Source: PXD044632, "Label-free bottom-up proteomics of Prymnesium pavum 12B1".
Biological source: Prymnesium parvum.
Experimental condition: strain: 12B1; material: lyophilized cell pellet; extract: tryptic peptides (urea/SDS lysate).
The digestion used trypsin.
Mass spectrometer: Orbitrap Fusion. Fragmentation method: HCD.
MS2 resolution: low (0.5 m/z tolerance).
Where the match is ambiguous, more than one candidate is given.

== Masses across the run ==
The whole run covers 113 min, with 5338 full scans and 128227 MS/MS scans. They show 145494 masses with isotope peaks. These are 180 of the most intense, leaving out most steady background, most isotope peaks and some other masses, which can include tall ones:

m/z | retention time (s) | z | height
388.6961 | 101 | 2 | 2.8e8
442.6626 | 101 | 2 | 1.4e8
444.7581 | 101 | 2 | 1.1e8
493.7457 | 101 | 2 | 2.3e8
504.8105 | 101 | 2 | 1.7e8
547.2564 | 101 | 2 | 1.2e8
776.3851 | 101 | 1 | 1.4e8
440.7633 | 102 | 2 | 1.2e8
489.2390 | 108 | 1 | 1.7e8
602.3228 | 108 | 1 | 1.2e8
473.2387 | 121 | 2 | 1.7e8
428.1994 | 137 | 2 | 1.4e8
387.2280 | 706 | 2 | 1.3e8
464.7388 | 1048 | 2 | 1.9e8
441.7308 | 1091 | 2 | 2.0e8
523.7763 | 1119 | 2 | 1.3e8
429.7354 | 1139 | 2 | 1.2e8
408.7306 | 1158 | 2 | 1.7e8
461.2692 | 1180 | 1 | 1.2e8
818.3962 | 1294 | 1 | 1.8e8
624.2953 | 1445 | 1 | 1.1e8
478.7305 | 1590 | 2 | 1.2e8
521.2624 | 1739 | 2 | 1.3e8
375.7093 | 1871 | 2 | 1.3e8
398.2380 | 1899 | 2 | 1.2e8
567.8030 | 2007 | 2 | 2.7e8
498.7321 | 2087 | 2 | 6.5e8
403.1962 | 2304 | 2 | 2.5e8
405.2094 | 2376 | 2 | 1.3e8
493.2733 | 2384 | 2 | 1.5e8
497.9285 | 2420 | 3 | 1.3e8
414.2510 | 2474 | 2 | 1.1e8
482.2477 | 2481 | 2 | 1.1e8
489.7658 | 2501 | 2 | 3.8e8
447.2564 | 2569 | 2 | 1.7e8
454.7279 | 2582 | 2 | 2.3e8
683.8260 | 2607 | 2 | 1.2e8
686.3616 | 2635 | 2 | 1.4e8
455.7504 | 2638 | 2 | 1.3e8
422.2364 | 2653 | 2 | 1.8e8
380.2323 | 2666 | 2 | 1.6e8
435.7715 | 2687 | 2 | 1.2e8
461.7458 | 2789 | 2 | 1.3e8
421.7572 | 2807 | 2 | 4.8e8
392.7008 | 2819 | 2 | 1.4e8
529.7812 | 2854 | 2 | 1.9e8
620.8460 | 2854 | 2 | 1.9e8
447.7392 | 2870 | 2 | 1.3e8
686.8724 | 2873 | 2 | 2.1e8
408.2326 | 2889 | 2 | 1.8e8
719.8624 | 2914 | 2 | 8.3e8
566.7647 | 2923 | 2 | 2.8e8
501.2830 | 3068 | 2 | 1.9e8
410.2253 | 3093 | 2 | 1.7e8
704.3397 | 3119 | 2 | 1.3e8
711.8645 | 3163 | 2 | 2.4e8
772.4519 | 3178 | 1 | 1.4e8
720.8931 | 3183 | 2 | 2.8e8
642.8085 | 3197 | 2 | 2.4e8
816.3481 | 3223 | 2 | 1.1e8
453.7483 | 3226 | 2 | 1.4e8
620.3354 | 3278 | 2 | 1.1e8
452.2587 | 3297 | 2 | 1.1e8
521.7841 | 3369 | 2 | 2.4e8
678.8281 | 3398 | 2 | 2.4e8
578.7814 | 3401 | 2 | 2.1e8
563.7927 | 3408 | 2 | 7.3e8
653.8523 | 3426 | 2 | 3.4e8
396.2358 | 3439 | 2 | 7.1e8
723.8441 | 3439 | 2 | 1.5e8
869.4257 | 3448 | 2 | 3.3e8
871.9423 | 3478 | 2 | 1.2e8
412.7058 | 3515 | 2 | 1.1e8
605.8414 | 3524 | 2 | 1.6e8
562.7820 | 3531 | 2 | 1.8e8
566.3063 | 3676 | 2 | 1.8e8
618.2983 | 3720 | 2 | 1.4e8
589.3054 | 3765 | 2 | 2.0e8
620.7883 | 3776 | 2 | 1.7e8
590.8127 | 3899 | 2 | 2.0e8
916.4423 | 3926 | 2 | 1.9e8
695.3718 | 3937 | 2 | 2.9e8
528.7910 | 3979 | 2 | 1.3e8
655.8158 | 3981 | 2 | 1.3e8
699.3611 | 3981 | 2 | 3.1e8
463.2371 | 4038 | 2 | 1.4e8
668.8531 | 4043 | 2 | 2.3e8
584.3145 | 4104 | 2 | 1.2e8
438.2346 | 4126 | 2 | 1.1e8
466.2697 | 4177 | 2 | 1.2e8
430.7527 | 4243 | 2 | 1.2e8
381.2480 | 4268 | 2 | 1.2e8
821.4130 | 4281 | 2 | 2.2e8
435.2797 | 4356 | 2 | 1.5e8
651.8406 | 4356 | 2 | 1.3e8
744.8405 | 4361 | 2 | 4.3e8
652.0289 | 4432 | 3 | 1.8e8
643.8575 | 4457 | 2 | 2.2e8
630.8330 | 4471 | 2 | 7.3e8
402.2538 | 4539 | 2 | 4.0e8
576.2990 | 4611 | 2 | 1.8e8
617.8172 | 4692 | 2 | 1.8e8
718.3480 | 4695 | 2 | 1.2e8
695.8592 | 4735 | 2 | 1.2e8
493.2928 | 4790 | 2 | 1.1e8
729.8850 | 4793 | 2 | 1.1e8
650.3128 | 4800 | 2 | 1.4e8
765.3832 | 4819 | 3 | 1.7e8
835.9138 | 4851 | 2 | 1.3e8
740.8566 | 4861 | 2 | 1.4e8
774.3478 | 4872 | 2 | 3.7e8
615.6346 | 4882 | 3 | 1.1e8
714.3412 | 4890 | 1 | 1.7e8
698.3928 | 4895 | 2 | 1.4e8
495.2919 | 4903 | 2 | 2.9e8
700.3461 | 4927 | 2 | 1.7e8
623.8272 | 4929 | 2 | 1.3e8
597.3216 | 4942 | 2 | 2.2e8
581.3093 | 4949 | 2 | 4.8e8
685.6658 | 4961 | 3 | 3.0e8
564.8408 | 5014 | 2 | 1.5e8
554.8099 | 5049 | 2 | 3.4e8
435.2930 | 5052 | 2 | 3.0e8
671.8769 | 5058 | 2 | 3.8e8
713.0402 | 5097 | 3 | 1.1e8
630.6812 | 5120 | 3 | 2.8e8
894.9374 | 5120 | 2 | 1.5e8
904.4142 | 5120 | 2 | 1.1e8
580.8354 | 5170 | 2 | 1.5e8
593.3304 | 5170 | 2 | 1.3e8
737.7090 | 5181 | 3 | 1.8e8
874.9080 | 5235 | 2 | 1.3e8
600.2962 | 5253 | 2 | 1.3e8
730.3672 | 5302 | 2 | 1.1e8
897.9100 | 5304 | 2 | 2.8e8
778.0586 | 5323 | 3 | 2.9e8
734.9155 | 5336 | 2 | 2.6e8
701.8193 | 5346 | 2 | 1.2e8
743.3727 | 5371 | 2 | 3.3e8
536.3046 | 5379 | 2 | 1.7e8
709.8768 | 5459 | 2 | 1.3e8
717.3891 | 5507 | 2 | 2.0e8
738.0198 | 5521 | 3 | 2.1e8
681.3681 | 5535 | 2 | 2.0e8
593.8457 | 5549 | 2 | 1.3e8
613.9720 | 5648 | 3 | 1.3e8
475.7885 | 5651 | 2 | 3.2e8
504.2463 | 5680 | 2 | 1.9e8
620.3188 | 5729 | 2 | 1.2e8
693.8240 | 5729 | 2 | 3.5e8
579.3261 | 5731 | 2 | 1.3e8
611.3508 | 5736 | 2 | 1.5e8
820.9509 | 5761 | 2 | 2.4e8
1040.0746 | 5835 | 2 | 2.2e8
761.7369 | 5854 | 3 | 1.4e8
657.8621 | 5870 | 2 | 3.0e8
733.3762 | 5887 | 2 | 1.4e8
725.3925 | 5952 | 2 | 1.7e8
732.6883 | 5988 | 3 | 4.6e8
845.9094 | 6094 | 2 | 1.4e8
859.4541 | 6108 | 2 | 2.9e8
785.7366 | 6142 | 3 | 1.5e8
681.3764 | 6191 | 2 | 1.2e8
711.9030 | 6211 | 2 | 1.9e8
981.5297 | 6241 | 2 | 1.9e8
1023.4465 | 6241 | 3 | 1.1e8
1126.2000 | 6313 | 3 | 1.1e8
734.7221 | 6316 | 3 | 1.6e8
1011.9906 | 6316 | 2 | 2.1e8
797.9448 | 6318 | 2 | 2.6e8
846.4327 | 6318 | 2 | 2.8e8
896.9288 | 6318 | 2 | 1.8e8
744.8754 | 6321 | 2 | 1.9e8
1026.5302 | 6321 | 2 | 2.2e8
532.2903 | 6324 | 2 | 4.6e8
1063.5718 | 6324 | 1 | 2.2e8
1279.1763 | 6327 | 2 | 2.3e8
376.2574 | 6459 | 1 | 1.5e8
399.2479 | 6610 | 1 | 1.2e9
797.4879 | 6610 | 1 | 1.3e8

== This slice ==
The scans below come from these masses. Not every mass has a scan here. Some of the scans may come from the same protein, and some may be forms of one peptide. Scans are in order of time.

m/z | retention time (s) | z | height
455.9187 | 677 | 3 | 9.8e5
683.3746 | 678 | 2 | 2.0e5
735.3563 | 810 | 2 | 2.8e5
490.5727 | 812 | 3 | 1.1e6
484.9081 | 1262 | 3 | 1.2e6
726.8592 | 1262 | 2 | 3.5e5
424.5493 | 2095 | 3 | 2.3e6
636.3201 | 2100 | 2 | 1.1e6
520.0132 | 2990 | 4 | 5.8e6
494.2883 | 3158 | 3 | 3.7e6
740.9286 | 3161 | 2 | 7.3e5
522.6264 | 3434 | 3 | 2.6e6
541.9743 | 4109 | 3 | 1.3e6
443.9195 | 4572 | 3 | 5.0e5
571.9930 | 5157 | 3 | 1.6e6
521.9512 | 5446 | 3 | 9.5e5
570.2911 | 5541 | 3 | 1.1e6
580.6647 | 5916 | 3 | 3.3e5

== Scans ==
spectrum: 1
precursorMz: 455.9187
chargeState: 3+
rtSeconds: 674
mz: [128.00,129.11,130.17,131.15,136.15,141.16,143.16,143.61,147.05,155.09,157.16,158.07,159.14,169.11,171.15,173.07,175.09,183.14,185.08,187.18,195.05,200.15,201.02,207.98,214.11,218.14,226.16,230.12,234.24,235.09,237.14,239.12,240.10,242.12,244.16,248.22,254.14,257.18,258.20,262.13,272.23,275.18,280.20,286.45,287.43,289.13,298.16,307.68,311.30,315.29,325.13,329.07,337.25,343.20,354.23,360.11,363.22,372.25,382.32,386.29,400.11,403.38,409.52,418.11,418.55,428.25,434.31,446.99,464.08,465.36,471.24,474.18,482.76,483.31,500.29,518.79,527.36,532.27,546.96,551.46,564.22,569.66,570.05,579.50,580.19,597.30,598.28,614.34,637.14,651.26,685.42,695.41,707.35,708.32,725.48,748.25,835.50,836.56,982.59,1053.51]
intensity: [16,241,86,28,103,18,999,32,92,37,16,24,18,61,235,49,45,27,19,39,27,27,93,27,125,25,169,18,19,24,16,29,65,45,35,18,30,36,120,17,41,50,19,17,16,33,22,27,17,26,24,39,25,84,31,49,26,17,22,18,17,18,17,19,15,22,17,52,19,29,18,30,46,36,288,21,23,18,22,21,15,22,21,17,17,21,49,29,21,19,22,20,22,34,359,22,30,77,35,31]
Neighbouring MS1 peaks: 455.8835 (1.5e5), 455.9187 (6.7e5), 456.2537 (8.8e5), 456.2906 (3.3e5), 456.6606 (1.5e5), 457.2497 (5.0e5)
Identified fragments:
147.05	y1 +K
275.18	y2 +Q
500.29	y4 +PQ
725.48	y6 +PK
363.22	y6 2+
982.59	y8 +EQ
1053.51	y9 +A
527.36	y9 2+
171.15	b2 +AV
242.12	b3 +A
129.11	y1-H2O
258.20	y2-NH3
143.16	a2
214.11	a3
Best hit: AVAAAEQPKPQQK
Conf.: 99%
Alternative assignments: none
Protein: Saposin B-type domain-containing protein (AB1Y20_019205, A0AB34JTT4)

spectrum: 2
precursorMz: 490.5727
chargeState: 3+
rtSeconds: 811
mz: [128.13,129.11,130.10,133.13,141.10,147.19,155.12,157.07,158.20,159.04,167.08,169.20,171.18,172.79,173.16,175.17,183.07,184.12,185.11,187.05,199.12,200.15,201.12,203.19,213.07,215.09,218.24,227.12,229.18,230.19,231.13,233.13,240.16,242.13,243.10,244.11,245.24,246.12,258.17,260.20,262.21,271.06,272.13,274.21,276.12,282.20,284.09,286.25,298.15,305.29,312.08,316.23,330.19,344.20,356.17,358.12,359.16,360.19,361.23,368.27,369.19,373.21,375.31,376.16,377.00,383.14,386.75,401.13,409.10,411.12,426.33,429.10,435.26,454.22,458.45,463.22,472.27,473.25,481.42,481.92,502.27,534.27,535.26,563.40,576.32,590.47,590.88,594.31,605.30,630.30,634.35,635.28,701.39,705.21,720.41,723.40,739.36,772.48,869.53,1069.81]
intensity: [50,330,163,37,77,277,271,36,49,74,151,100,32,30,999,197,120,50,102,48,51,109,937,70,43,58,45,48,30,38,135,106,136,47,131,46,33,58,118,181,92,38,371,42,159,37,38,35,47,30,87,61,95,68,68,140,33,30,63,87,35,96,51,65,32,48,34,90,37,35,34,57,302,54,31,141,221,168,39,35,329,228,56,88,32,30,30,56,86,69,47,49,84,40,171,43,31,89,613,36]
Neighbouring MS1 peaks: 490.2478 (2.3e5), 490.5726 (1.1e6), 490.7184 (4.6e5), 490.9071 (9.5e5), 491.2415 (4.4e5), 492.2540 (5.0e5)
Identified fragments:
147.19	y1 +K
276.12	y2 +E
502.27	y4 +PE
630.30	y5 +K
701.39	y6 +A
772.48	y7 +A
386.75	y7 2+
869.53	y8 +P
435.26	y8 2+
201.12	b2 +AE
272.13	b3 +A
401.13	b4 +E
472.27	b5 +A
129.11	y1-H2O
183.07	b2-H2O
383.14	b4-H2O
454.22	b5-H2O
173.16	a2
373.21	a4
258.17	y2-H2O or y7 3+
Best hit: AEAEAEPAAKPEEK
Conf.: 98%
Alternative assignments: none
Protein: RRM domain-containing protein (AB1Y20_020853, A0AB34JYM3)

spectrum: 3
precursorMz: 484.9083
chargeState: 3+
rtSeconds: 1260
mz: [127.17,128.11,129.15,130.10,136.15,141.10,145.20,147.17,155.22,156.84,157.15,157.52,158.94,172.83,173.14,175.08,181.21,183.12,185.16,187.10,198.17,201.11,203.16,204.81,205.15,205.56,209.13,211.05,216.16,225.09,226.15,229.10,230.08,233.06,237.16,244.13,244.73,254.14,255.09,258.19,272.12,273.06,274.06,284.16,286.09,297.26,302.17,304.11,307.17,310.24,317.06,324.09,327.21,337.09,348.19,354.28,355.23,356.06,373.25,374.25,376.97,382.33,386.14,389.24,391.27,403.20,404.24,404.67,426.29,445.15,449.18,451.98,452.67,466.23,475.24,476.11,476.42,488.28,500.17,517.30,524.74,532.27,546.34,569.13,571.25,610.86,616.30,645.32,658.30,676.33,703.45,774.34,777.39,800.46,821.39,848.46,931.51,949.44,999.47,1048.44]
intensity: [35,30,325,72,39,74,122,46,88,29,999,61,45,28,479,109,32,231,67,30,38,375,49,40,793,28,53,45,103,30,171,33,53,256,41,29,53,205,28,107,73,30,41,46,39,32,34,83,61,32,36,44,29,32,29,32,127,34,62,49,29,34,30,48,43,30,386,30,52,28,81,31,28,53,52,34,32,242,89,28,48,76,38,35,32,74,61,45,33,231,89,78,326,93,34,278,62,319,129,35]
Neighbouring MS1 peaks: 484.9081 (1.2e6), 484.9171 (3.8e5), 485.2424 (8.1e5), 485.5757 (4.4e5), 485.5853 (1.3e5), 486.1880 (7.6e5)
Identified fragments:
147.17	y1 +K
307.17	y2 +C[Carbamidomethyl]
404.24	y3 +P
532.27	y4 +K
848.46	y8
949.44	y9 +T
475.24	y9 2+
610.86	y12 2+ +ATV
233.06	b2 +TM
304.11	b3 +A
129.15	y1-H2O
386.14	y3-H2O
286.09	b3-H2O
205.15	a2
676.33	y6 or b7
777.39	y7 or b8
Best hit: TMATVTATGSKPC[Carbamidomethyl]K
Conf.: 99%
Alternative assignments: none
Protein: cGMP-dependent protein kinase (AB1Y20_003883, A0AB34J666)

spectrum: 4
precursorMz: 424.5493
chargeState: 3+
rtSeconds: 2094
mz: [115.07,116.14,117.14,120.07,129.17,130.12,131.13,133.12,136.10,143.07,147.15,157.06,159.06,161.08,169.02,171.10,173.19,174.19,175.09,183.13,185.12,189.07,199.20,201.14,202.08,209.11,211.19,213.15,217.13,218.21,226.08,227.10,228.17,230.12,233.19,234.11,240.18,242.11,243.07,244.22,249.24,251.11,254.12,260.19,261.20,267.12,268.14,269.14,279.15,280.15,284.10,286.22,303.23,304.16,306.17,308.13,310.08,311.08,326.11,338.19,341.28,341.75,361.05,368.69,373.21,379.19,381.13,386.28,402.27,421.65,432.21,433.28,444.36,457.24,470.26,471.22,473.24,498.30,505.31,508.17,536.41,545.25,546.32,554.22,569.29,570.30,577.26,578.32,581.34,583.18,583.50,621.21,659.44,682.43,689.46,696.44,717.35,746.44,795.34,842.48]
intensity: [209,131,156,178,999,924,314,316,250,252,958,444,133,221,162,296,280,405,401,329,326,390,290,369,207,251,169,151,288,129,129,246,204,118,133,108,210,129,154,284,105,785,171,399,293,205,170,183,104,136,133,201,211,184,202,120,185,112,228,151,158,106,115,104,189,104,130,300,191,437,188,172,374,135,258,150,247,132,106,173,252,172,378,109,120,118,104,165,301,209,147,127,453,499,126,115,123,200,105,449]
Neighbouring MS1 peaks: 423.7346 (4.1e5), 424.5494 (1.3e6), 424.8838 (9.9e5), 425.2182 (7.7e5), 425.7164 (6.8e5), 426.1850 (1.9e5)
Identified fragments:
147.15	y1 +K
260.19	y2 +L
373.21	y3 +L
444.36	y4 +A
581.34	y5 +H
682.43	y6 +T
341.75	y6 2+
842.48	y7 +C[Carbamidomethyl]
421.65	y7 2+
129.17	y1-H2O
185.12	b2-NH3
174.19	a2
Best hit: NSEVC[Carbamidomethyl]THALLK
Conf.: 99%
Alternative assignments: none
Protein: PSI-F (AB1Y20_001392, A0AB34KCF5)

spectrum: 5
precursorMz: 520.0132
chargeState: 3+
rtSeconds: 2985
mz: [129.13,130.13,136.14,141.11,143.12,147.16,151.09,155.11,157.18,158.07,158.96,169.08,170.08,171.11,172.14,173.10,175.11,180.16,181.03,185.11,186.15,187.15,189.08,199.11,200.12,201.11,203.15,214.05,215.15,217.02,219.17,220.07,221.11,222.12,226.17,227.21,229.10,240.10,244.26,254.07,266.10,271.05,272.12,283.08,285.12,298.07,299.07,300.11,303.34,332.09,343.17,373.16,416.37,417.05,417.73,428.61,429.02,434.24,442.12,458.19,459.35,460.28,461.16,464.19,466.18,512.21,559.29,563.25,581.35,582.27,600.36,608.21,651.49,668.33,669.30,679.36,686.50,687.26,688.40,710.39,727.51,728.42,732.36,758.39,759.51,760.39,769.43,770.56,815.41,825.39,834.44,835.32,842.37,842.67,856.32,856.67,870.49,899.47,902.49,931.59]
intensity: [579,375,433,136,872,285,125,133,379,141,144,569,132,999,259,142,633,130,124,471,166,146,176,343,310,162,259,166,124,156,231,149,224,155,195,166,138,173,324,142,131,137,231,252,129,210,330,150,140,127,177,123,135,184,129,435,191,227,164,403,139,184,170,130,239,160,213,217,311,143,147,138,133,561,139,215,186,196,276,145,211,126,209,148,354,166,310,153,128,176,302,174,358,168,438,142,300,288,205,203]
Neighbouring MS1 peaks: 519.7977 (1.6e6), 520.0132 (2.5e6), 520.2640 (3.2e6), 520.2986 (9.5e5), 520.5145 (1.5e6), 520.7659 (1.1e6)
Identified fragments: -
Best hit: not identified

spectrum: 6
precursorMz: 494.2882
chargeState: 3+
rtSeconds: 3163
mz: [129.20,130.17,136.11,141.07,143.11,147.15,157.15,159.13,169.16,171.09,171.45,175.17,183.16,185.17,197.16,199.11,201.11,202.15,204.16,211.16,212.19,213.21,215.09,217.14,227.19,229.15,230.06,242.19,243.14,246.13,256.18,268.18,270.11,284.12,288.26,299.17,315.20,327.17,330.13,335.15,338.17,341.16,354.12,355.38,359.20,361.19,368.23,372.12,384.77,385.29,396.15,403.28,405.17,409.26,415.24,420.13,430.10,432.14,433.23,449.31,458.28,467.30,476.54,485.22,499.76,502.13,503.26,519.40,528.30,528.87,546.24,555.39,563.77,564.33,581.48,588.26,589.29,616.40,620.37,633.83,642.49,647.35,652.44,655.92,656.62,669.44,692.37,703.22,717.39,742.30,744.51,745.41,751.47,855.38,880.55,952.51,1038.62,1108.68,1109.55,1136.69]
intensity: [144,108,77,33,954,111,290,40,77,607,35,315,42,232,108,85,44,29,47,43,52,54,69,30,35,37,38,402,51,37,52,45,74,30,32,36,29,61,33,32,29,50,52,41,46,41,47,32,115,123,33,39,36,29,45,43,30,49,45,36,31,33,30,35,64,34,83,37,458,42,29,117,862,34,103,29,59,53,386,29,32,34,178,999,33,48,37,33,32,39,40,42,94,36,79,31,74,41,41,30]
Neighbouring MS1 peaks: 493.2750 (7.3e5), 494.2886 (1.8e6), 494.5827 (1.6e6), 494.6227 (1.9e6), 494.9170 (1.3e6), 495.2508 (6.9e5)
Identified fragments:
175.17	y1 +R
288.26	y2 +I
385.29	y3 +P
669.44	y6 +AGR
384.77	y7 2+ +V
449.31	y8 2+ +E
528.30	y10 2+ +GT
563.77	y11 2+ +A
620.37	y12 2+ +L
655.92	y13 2+ +A
171.09	b2 +AV
242.19	b3 +A
157.15	y1-H2O
368.23	y3-NH3
581.48	y5-NH3
652.44	y6-NH3
751.47	y7-NH3
143.11	a2
Best hit: AVALAGTEVAGRPIR
Conf.: 99%
Alternative assignments: none
Protein: RRM domain-containing protein (AB1Y20_020853, A0AB34JYM3)

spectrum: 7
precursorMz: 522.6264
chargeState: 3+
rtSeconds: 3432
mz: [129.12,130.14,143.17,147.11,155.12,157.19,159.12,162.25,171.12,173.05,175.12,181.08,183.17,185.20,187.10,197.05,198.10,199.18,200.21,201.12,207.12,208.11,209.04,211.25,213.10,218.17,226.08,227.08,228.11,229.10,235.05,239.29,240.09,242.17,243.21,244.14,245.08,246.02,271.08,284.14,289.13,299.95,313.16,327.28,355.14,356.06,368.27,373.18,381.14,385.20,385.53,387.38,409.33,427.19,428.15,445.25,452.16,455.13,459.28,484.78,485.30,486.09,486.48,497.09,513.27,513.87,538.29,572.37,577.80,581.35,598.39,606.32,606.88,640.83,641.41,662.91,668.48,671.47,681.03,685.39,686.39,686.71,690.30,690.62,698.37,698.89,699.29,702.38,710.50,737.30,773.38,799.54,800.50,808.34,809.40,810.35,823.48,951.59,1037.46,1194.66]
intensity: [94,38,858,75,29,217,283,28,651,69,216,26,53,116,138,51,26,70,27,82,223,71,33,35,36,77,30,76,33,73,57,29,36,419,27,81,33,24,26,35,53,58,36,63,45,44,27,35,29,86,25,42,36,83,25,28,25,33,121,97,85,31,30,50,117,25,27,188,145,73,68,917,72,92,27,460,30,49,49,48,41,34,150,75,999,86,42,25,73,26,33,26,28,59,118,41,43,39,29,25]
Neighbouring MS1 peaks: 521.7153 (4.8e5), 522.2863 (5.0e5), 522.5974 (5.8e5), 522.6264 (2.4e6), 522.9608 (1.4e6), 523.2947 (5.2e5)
Identified fragments:
175.12	y1 +R
385.20	y3 +PI
577.80	y10 2+
606.32	y11 2+ +G
662.91	y12 2+ +L
698.37	y13 2+ +A
171.12	b2 +AV
242.17	b3 +A
513.27	b11 2+
157.19	y1-H2O
143.17	a2
484.78	y8 2+ or b10 2+
Best hit: AVALGGEQLEGRPIR
Conf.: 99%
Alternative assignments: none
Protein: RRM domain-containing protein (AB1Y20_020853, A0AB34JYM3)

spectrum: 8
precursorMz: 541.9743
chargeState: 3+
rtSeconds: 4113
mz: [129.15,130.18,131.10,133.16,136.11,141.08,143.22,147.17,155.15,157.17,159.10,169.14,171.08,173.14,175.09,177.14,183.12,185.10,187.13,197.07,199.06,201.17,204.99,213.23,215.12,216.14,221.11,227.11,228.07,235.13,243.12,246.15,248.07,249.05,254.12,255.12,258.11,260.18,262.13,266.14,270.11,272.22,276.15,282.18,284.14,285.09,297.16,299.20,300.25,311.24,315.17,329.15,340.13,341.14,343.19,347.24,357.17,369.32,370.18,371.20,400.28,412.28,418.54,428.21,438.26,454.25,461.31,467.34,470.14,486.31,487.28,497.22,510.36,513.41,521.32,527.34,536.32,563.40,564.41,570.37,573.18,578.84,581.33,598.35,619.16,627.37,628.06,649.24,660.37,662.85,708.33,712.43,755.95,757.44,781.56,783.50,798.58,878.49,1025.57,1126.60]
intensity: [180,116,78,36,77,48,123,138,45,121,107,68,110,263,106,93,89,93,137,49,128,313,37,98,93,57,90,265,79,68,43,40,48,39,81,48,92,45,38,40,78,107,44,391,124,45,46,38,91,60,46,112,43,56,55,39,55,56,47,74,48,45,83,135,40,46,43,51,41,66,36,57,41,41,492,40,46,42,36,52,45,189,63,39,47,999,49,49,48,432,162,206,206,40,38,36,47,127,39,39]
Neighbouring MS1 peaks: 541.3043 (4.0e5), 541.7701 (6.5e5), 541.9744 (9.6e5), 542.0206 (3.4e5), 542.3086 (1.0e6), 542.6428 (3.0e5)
Identified fragments:
175.09	y1 +R
272.22	y2 +P
428.21	y3 +R
527.34	y4 +V
598.35	y5 +A
798.58	y7 +SL
329.15	y9 3+ +SV
521.32	y10 2+ +G
578.84	y11 2+ +D
627.37	y12 2+ +P
662.85	y13 2+ +A
712.43	y14 2+ +V
755.95	y15 2+ +S
201.17	b2 +LS
300.25	b3 +V
371.20	b4 +A
157.17	y1-H2O
254.12	y2-H2O
183.12	b2-H2O
282.18	b3-H2O
173.14	a2
Best hit: LSVAPDGSVSLAVRPR
Conf.: 99%
Alternative assignments: none
Protein: Insulin-degrading enzyme (AB1Y20_006018, A0AB34J1H0)

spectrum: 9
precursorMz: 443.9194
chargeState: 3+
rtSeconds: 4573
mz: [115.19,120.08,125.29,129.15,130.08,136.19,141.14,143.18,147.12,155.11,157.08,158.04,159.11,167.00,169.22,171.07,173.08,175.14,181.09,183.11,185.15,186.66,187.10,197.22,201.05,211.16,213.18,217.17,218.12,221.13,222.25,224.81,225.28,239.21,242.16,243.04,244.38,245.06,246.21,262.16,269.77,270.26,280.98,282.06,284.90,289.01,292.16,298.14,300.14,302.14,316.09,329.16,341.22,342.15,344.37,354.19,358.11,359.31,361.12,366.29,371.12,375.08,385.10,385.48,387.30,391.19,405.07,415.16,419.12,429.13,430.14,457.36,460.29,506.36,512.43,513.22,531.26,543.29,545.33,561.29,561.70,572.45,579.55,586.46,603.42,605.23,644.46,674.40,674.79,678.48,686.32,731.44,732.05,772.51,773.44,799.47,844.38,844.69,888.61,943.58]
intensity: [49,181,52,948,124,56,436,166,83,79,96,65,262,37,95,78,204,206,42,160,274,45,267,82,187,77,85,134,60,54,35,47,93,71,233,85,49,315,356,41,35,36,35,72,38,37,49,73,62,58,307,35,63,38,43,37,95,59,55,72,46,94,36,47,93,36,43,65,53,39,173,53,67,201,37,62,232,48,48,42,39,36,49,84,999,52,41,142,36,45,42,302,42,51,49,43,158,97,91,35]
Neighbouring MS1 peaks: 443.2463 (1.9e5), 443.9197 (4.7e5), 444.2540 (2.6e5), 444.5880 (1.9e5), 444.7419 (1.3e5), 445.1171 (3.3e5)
Identified fragments:
175.14	y1 +R
246.21	y2 +A
506.36	y4 +FL
603.42	y5 +P
731.44	y6 +K
366.29	y6 2+
844.69	y7 +L
572.45	y10 2+ +EAV
187.10	b2 +AD
316.09	b3 +E
387.30	b4 +A
341.22	y3-H2O
586.46	y5-NH3
298.14	b3-H2O
159.11	a2
120.08	F immonium
Best hit: ADEAVLKPFLAR
Conf.: 99%
Alternative assignments: none
Protein: Alpha-type protein kinase domain-containing protein (AB1Y20_007576, A0AB34IWG2)

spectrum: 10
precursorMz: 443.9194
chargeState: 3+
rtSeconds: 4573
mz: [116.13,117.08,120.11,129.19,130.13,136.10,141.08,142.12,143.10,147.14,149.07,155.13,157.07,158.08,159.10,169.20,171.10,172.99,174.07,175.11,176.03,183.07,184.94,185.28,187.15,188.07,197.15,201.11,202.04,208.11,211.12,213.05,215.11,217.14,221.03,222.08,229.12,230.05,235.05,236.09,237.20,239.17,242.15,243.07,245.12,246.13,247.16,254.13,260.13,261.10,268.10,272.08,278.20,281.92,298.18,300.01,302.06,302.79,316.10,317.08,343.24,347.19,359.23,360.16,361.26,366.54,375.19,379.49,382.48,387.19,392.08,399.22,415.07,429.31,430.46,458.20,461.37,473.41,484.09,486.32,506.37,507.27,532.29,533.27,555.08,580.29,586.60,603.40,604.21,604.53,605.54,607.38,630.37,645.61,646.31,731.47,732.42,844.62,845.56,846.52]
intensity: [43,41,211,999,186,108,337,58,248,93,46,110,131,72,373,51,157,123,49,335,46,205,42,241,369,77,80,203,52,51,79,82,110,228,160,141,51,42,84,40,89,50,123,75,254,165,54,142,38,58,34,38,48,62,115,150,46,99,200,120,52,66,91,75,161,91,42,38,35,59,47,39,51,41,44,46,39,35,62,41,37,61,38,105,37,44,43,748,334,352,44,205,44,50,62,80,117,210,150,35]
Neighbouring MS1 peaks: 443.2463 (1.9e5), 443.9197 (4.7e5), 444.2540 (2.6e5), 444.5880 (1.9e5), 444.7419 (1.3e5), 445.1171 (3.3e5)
The same precursor as scan 9 and at about the same time. Shared peaks include that scan's b4, y1, y2, y4, y5, y6, y6 2+ and y7.
Identified fragments:
175.11	y1 +R
246.13	y2 +A
359.23	y3 +L
506.37	y4 +F
603.40	y5 +P
731.47	y6 +K
366.54	y6 2+
844.62	y7 +L
187.15	b2 +AD
316.10	b3 +E
387.19	b4 +A
229.12	y2-NH3
298.18	b3-H2O
159.10	a2
120.11	F immonium
604.21	y5 13C
Best hit: ADEAVLKPFLAR
Conf.: 99%
Alternative assignments: none
Protein: Alpha-type protein kinase domain-containing protein (AB1Y20_007576, A0AB34IWG2)

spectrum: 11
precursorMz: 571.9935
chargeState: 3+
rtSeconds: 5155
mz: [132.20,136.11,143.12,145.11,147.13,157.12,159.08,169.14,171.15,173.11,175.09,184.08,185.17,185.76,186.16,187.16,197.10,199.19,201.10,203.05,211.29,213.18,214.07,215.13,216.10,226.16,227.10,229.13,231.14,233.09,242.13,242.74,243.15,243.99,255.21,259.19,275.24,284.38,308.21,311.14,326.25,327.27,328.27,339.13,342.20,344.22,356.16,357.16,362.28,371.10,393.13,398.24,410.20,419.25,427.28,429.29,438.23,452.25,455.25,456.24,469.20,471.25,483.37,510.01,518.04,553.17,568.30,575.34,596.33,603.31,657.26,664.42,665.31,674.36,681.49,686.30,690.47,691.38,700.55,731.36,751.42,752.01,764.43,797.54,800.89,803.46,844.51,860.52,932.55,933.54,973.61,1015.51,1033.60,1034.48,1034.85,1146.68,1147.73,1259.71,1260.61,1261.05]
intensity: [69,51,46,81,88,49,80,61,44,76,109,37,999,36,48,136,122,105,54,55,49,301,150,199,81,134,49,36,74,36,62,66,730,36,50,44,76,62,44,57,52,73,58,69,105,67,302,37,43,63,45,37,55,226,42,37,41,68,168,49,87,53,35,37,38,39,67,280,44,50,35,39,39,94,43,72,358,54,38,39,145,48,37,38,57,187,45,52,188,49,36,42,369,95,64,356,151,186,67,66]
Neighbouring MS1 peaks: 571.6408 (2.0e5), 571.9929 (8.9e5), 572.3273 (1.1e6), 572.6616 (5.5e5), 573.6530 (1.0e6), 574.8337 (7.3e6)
Identified fragments:
147.13	y1 +K
275.24	y2 +K
362.28	y3 +S
419.25	y4 +G
575.34	y6 +GV
690.47	y7 +D
803.46	y8 +I
932.55	y9 +E
1033.60	y10 +T
1146.68	y11 +L
1259.71	y12 +I
751.42	y14 2+ +NQ
213.18	b2 +IV
327.27	b3 +N
455.25	b4 +Q
568.30	b5 +I
681.49	b6 +L
344.22	y3-H2O
438.23	b4-NH3
664.42	b6-NH3
764.43	b7-H2O
185.17	a2
691.38	y7 13C
933.54	y9 13C
1034.48	y10 13C
1147.73	y11 13C
1260.61	y12 13C
Best hit: IVNQILTEIDGVGSKK
Conf.: 99%
Alternative assignments: none
Protein: Vesicle-fusing ATPase (AB1Y20_016670, A0AB34ICB6)

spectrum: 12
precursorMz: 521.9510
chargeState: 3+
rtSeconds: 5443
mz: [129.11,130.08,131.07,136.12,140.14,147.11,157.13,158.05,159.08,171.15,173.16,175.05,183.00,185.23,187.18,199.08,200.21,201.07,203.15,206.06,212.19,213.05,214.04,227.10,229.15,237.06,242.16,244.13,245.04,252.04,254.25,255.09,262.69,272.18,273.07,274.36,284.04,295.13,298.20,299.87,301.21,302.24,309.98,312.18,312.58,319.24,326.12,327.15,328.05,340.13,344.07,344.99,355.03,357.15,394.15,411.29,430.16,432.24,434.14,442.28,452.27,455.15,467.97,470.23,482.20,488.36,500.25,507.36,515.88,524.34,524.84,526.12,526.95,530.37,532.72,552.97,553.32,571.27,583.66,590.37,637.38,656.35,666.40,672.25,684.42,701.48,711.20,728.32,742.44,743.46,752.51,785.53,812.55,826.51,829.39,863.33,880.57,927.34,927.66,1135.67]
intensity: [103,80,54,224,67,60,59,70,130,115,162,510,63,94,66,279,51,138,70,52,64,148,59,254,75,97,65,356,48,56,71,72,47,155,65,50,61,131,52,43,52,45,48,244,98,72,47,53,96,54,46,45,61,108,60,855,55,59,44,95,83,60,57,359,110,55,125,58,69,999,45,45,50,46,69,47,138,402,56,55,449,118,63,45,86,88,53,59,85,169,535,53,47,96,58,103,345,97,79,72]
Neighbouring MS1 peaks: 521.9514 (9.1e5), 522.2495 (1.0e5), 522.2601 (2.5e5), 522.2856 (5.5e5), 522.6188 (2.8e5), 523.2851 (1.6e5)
Identified fragments:
175.05	y1 +R
312.18	y2 +H
411.29	y3 +V
524.34	y4 +L
637.38	y5 +L
752.51	y6 +D
880.57	y7 +Q
1135.67	y10 +AAL
199.08	b2 +TP
328.05	b3 +E
500.25	b5 +TA
571.27	b6 +A
684.42	b7 +L
812.55	b8 +Q
927.34	b9 +D
158.05	y1-NH3
295.13	y2-NH3
482.20	b5-H2O
553.32	b6-H2O
666.40	b7-H2O
171.15	a2
Best hit: TPETAALQDLLVHR
Conf.: 99%
Alternative assignments: none
Protein: Hydroxylamine reductase (AB1Y20_016889, A0AB34IBF6)

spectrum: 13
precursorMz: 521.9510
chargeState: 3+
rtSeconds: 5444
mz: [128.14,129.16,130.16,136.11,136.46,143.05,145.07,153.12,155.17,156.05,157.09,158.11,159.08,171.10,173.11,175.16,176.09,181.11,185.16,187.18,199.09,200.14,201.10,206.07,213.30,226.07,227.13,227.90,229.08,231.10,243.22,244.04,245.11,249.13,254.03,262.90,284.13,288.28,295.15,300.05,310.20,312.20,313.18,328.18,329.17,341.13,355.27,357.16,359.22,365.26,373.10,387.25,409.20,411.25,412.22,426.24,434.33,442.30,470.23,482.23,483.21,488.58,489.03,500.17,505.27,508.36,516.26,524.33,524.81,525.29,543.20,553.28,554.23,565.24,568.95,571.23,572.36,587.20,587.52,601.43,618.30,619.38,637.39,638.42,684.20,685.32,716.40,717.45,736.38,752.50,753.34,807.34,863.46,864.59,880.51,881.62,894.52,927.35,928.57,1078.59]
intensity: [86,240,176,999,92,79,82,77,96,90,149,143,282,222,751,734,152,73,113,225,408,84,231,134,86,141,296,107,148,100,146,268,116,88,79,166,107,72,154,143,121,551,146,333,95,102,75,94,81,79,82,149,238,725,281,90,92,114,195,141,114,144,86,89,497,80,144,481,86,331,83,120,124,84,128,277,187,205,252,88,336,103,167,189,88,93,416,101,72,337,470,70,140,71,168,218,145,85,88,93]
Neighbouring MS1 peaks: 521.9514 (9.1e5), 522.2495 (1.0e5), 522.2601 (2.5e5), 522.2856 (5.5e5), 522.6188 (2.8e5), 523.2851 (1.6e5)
The same precursor as scan 12 and at about the same time. The peaks in common include that scan's b6, y1, y2, y3, y4, y5, y6 and y7.
Identified fragments:
175.16	y1 +R
312.20	y2 +H
411.25	y3 +V
524.33	y4 +L
637.39	y5 +L
752.50	y6 +D
880.51	y7 +Q
199.09	b2 +TP
328.18	b3 +E
500.17	b5 +TA
571.23	b6 +A
295.15	y2-NH3
181.11	b2-H2O
482.23	b5-H2O
553.28	b6-H2O
171.10	a2
157.09	y1-H2O or y2 2+
516.26	prec-H2O 3+
412.22	y3 13C
Best hit: TPETAALQDLLVHR
Conf.: 99%
Alternative assignments: none
Protein: Hydroxylamine reductase (AB1Y20_016889, A0AB34IBF6)

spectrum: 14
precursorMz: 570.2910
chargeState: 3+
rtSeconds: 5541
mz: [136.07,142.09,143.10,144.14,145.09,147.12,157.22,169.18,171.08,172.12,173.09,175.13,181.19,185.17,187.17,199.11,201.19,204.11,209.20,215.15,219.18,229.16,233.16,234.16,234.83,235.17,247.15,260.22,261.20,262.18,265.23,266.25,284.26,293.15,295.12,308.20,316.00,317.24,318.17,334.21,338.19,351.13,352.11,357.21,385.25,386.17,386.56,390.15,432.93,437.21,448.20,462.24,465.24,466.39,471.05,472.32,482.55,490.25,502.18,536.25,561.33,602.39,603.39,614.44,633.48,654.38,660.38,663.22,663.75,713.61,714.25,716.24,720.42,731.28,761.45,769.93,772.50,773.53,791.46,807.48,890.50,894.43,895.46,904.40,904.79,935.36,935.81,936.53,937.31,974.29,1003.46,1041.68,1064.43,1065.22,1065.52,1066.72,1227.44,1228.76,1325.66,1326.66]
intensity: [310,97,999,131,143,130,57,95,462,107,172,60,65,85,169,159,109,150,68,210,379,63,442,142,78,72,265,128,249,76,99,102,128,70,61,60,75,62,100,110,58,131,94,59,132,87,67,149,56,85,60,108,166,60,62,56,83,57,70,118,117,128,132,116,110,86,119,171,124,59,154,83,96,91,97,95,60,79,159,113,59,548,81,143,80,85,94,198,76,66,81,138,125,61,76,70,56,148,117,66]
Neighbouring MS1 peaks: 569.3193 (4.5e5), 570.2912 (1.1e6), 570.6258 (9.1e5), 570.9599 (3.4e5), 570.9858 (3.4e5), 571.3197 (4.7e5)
Identified fragments:
147.12	y1 +K
204.11	y2 +G
351.13	y3 +F
465.24	y4 +N
233.16	y4 2+
602.39	y5 +H
772.50	y7 +GL
386.56	y7 2+
935.36	y8 +Y
1064.43	y9 +E
1227.44	y10 +Y
614.44	y10 2+
663.22	y11 2+ +P
713.61	y12 2+ +T
769.93	y13 2+ +L
171.08	b2 +GL
284.26	b3 +L
385.25	b4 +T
187.17	y2-NH3
334.21	y3-NH3
448.20	y4-NH3
266.25	b3-H2O
143.10	a2
357.21	a4
136.07	Y immonium
466.39	y4 13C
Best hit: GLLTPYEYGLHNFGK
Conf.: 99%
Alternative assignments: none
Protein: Uncharacterized protein (AB1Y20_009249, A0AB34K3U3)

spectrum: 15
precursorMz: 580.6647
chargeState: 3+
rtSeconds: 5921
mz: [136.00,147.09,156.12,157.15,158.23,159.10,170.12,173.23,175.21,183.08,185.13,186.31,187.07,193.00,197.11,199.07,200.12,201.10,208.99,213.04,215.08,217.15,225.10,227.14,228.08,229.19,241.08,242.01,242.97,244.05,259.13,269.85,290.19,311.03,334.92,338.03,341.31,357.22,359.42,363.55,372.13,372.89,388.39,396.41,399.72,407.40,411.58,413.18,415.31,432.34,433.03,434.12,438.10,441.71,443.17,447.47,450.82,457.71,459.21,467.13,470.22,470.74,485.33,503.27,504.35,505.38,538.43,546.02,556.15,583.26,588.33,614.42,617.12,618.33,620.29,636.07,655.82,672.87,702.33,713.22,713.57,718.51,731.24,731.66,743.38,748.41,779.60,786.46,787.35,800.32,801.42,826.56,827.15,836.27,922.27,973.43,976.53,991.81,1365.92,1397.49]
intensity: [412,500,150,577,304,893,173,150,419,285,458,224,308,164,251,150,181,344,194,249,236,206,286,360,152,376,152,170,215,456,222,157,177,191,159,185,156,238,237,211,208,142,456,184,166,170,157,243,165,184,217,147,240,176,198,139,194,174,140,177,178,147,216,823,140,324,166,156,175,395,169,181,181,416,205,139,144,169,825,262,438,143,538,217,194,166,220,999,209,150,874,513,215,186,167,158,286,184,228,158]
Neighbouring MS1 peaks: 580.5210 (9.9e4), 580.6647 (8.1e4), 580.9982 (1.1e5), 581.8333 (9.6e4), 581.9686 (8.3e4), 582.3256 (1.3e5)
Identified fragments:
147.09	y1 +K
388.39	y4 +GAL
503.27	y5 +D
702.33	y7 +AQ
801.42	y8 +V
457.71	y9 2+ +L
636.07	y12 2+ +ENI
229.19	b2 +DL
357.22	b3 +K
713.57	b6 +LEN
826.56	b7 +I
485.33	y5-H2O
201.10	a2
470.22	b4 or b8 2+
504.35	y5 13C
Best hit: DLKLENILVAQDGALK
Conf.: 99%
Alternative assignments: none
Protein: cGMP-dependent protein kinase (AB1Y20_003883, A0AB34J666)

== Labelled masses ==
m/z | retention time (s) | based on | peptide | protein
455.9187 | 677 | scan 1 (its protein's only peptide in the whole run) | AVAAAEQPKPQQK | Saposin B-type domain-containing protein (A0AB34JTT4) (rests on one peptide)
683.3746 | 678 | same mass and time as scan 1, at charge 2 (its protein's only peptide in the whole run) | AVAAAEQPKPQQK | Saposin B-type domain-containing protein (A0AB34JTT4) (rests on one peptide)
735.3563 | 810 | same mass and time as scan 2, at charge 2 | AEAEAEPAAKPEEK | RRM domain-containing protein (A0AB34JYM3)
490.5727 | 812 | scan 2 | AEAEAEPAAKPEEK | RRM domain-containing protein (A0AB34JYM3)
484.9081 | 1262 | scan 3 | TMATVTATGSKPC[Carbamidomethyl]K | cGMP-dependent protein kinase (A0AB34J666)
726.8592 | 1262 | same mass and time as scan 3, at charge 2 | TMATVTATGSKPC[Carbamidomethyl]K | cGMP-dependent protein kinase (A0AB34J666)
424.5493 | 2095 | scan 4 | NSEVC[Carbamidomethyl]THALLK | PSI-F (A0AB34KCF5)
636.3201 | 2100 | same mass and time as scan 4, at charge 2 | NSEVC[Carbamidomethyl]THALLK | PSI-F (A0AB34KCF5)
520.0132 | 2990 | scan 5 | unassigned | -
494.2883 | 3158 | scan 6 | AVALAGTEVAGRPIR | RRM domain-containing protein (A0AB34JYM3)
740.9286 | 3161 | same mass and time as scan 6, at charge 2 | AVALAGTEVAGRPIR | RRM domain-containing protein (A0AB34JYM3)
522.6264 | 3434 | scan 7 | AVALGGEQLEGRPIR | RRM domain-containing protein (A0AB34JYM3)
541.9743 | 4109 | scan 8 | LSVAPDGSVSLAVRPR | Insulin-degrading enzyme (A0AB34J1H0)
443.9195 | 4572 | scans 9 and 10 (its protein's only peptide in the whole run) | ADEAVLKPFLAR | Alpha-type protein kinase domain-containing protein (A0AB34IWG2) (rests on one peptide)
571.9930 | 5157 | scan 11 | IVNQILTEIDGVGSKK | Vesicle-fusing ATPase (A0AB34ICB6)
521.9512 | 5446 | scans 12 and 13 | TPETAALQDLLVHR | Hydroxylamine reductase (A0AB34IBF6)
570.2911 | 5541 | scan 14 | GLLTPYEYGLHNFGK | Uncharacterized protein (A0AB34K3U3)
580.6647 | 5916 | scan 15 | DLKLENILVAQDGALK | cGMP-dependent protein kinase (A0AB34J666)

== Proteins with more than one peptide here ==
- Scans 2, 6 and 7: 3 peptides of RRM domain-containing protein (AB1Y20_020853, A0AB34JYM3). These scans cover residues 118-131, 293-307 and 402-416 of its 433 residues.
- Scans 3 and 15: 2 peptides of cGMP-dependent protein kinase (AB1Y20_003883, A0AB34J666). These scans cover residues 534-547 and 765-780 of its 949 residues.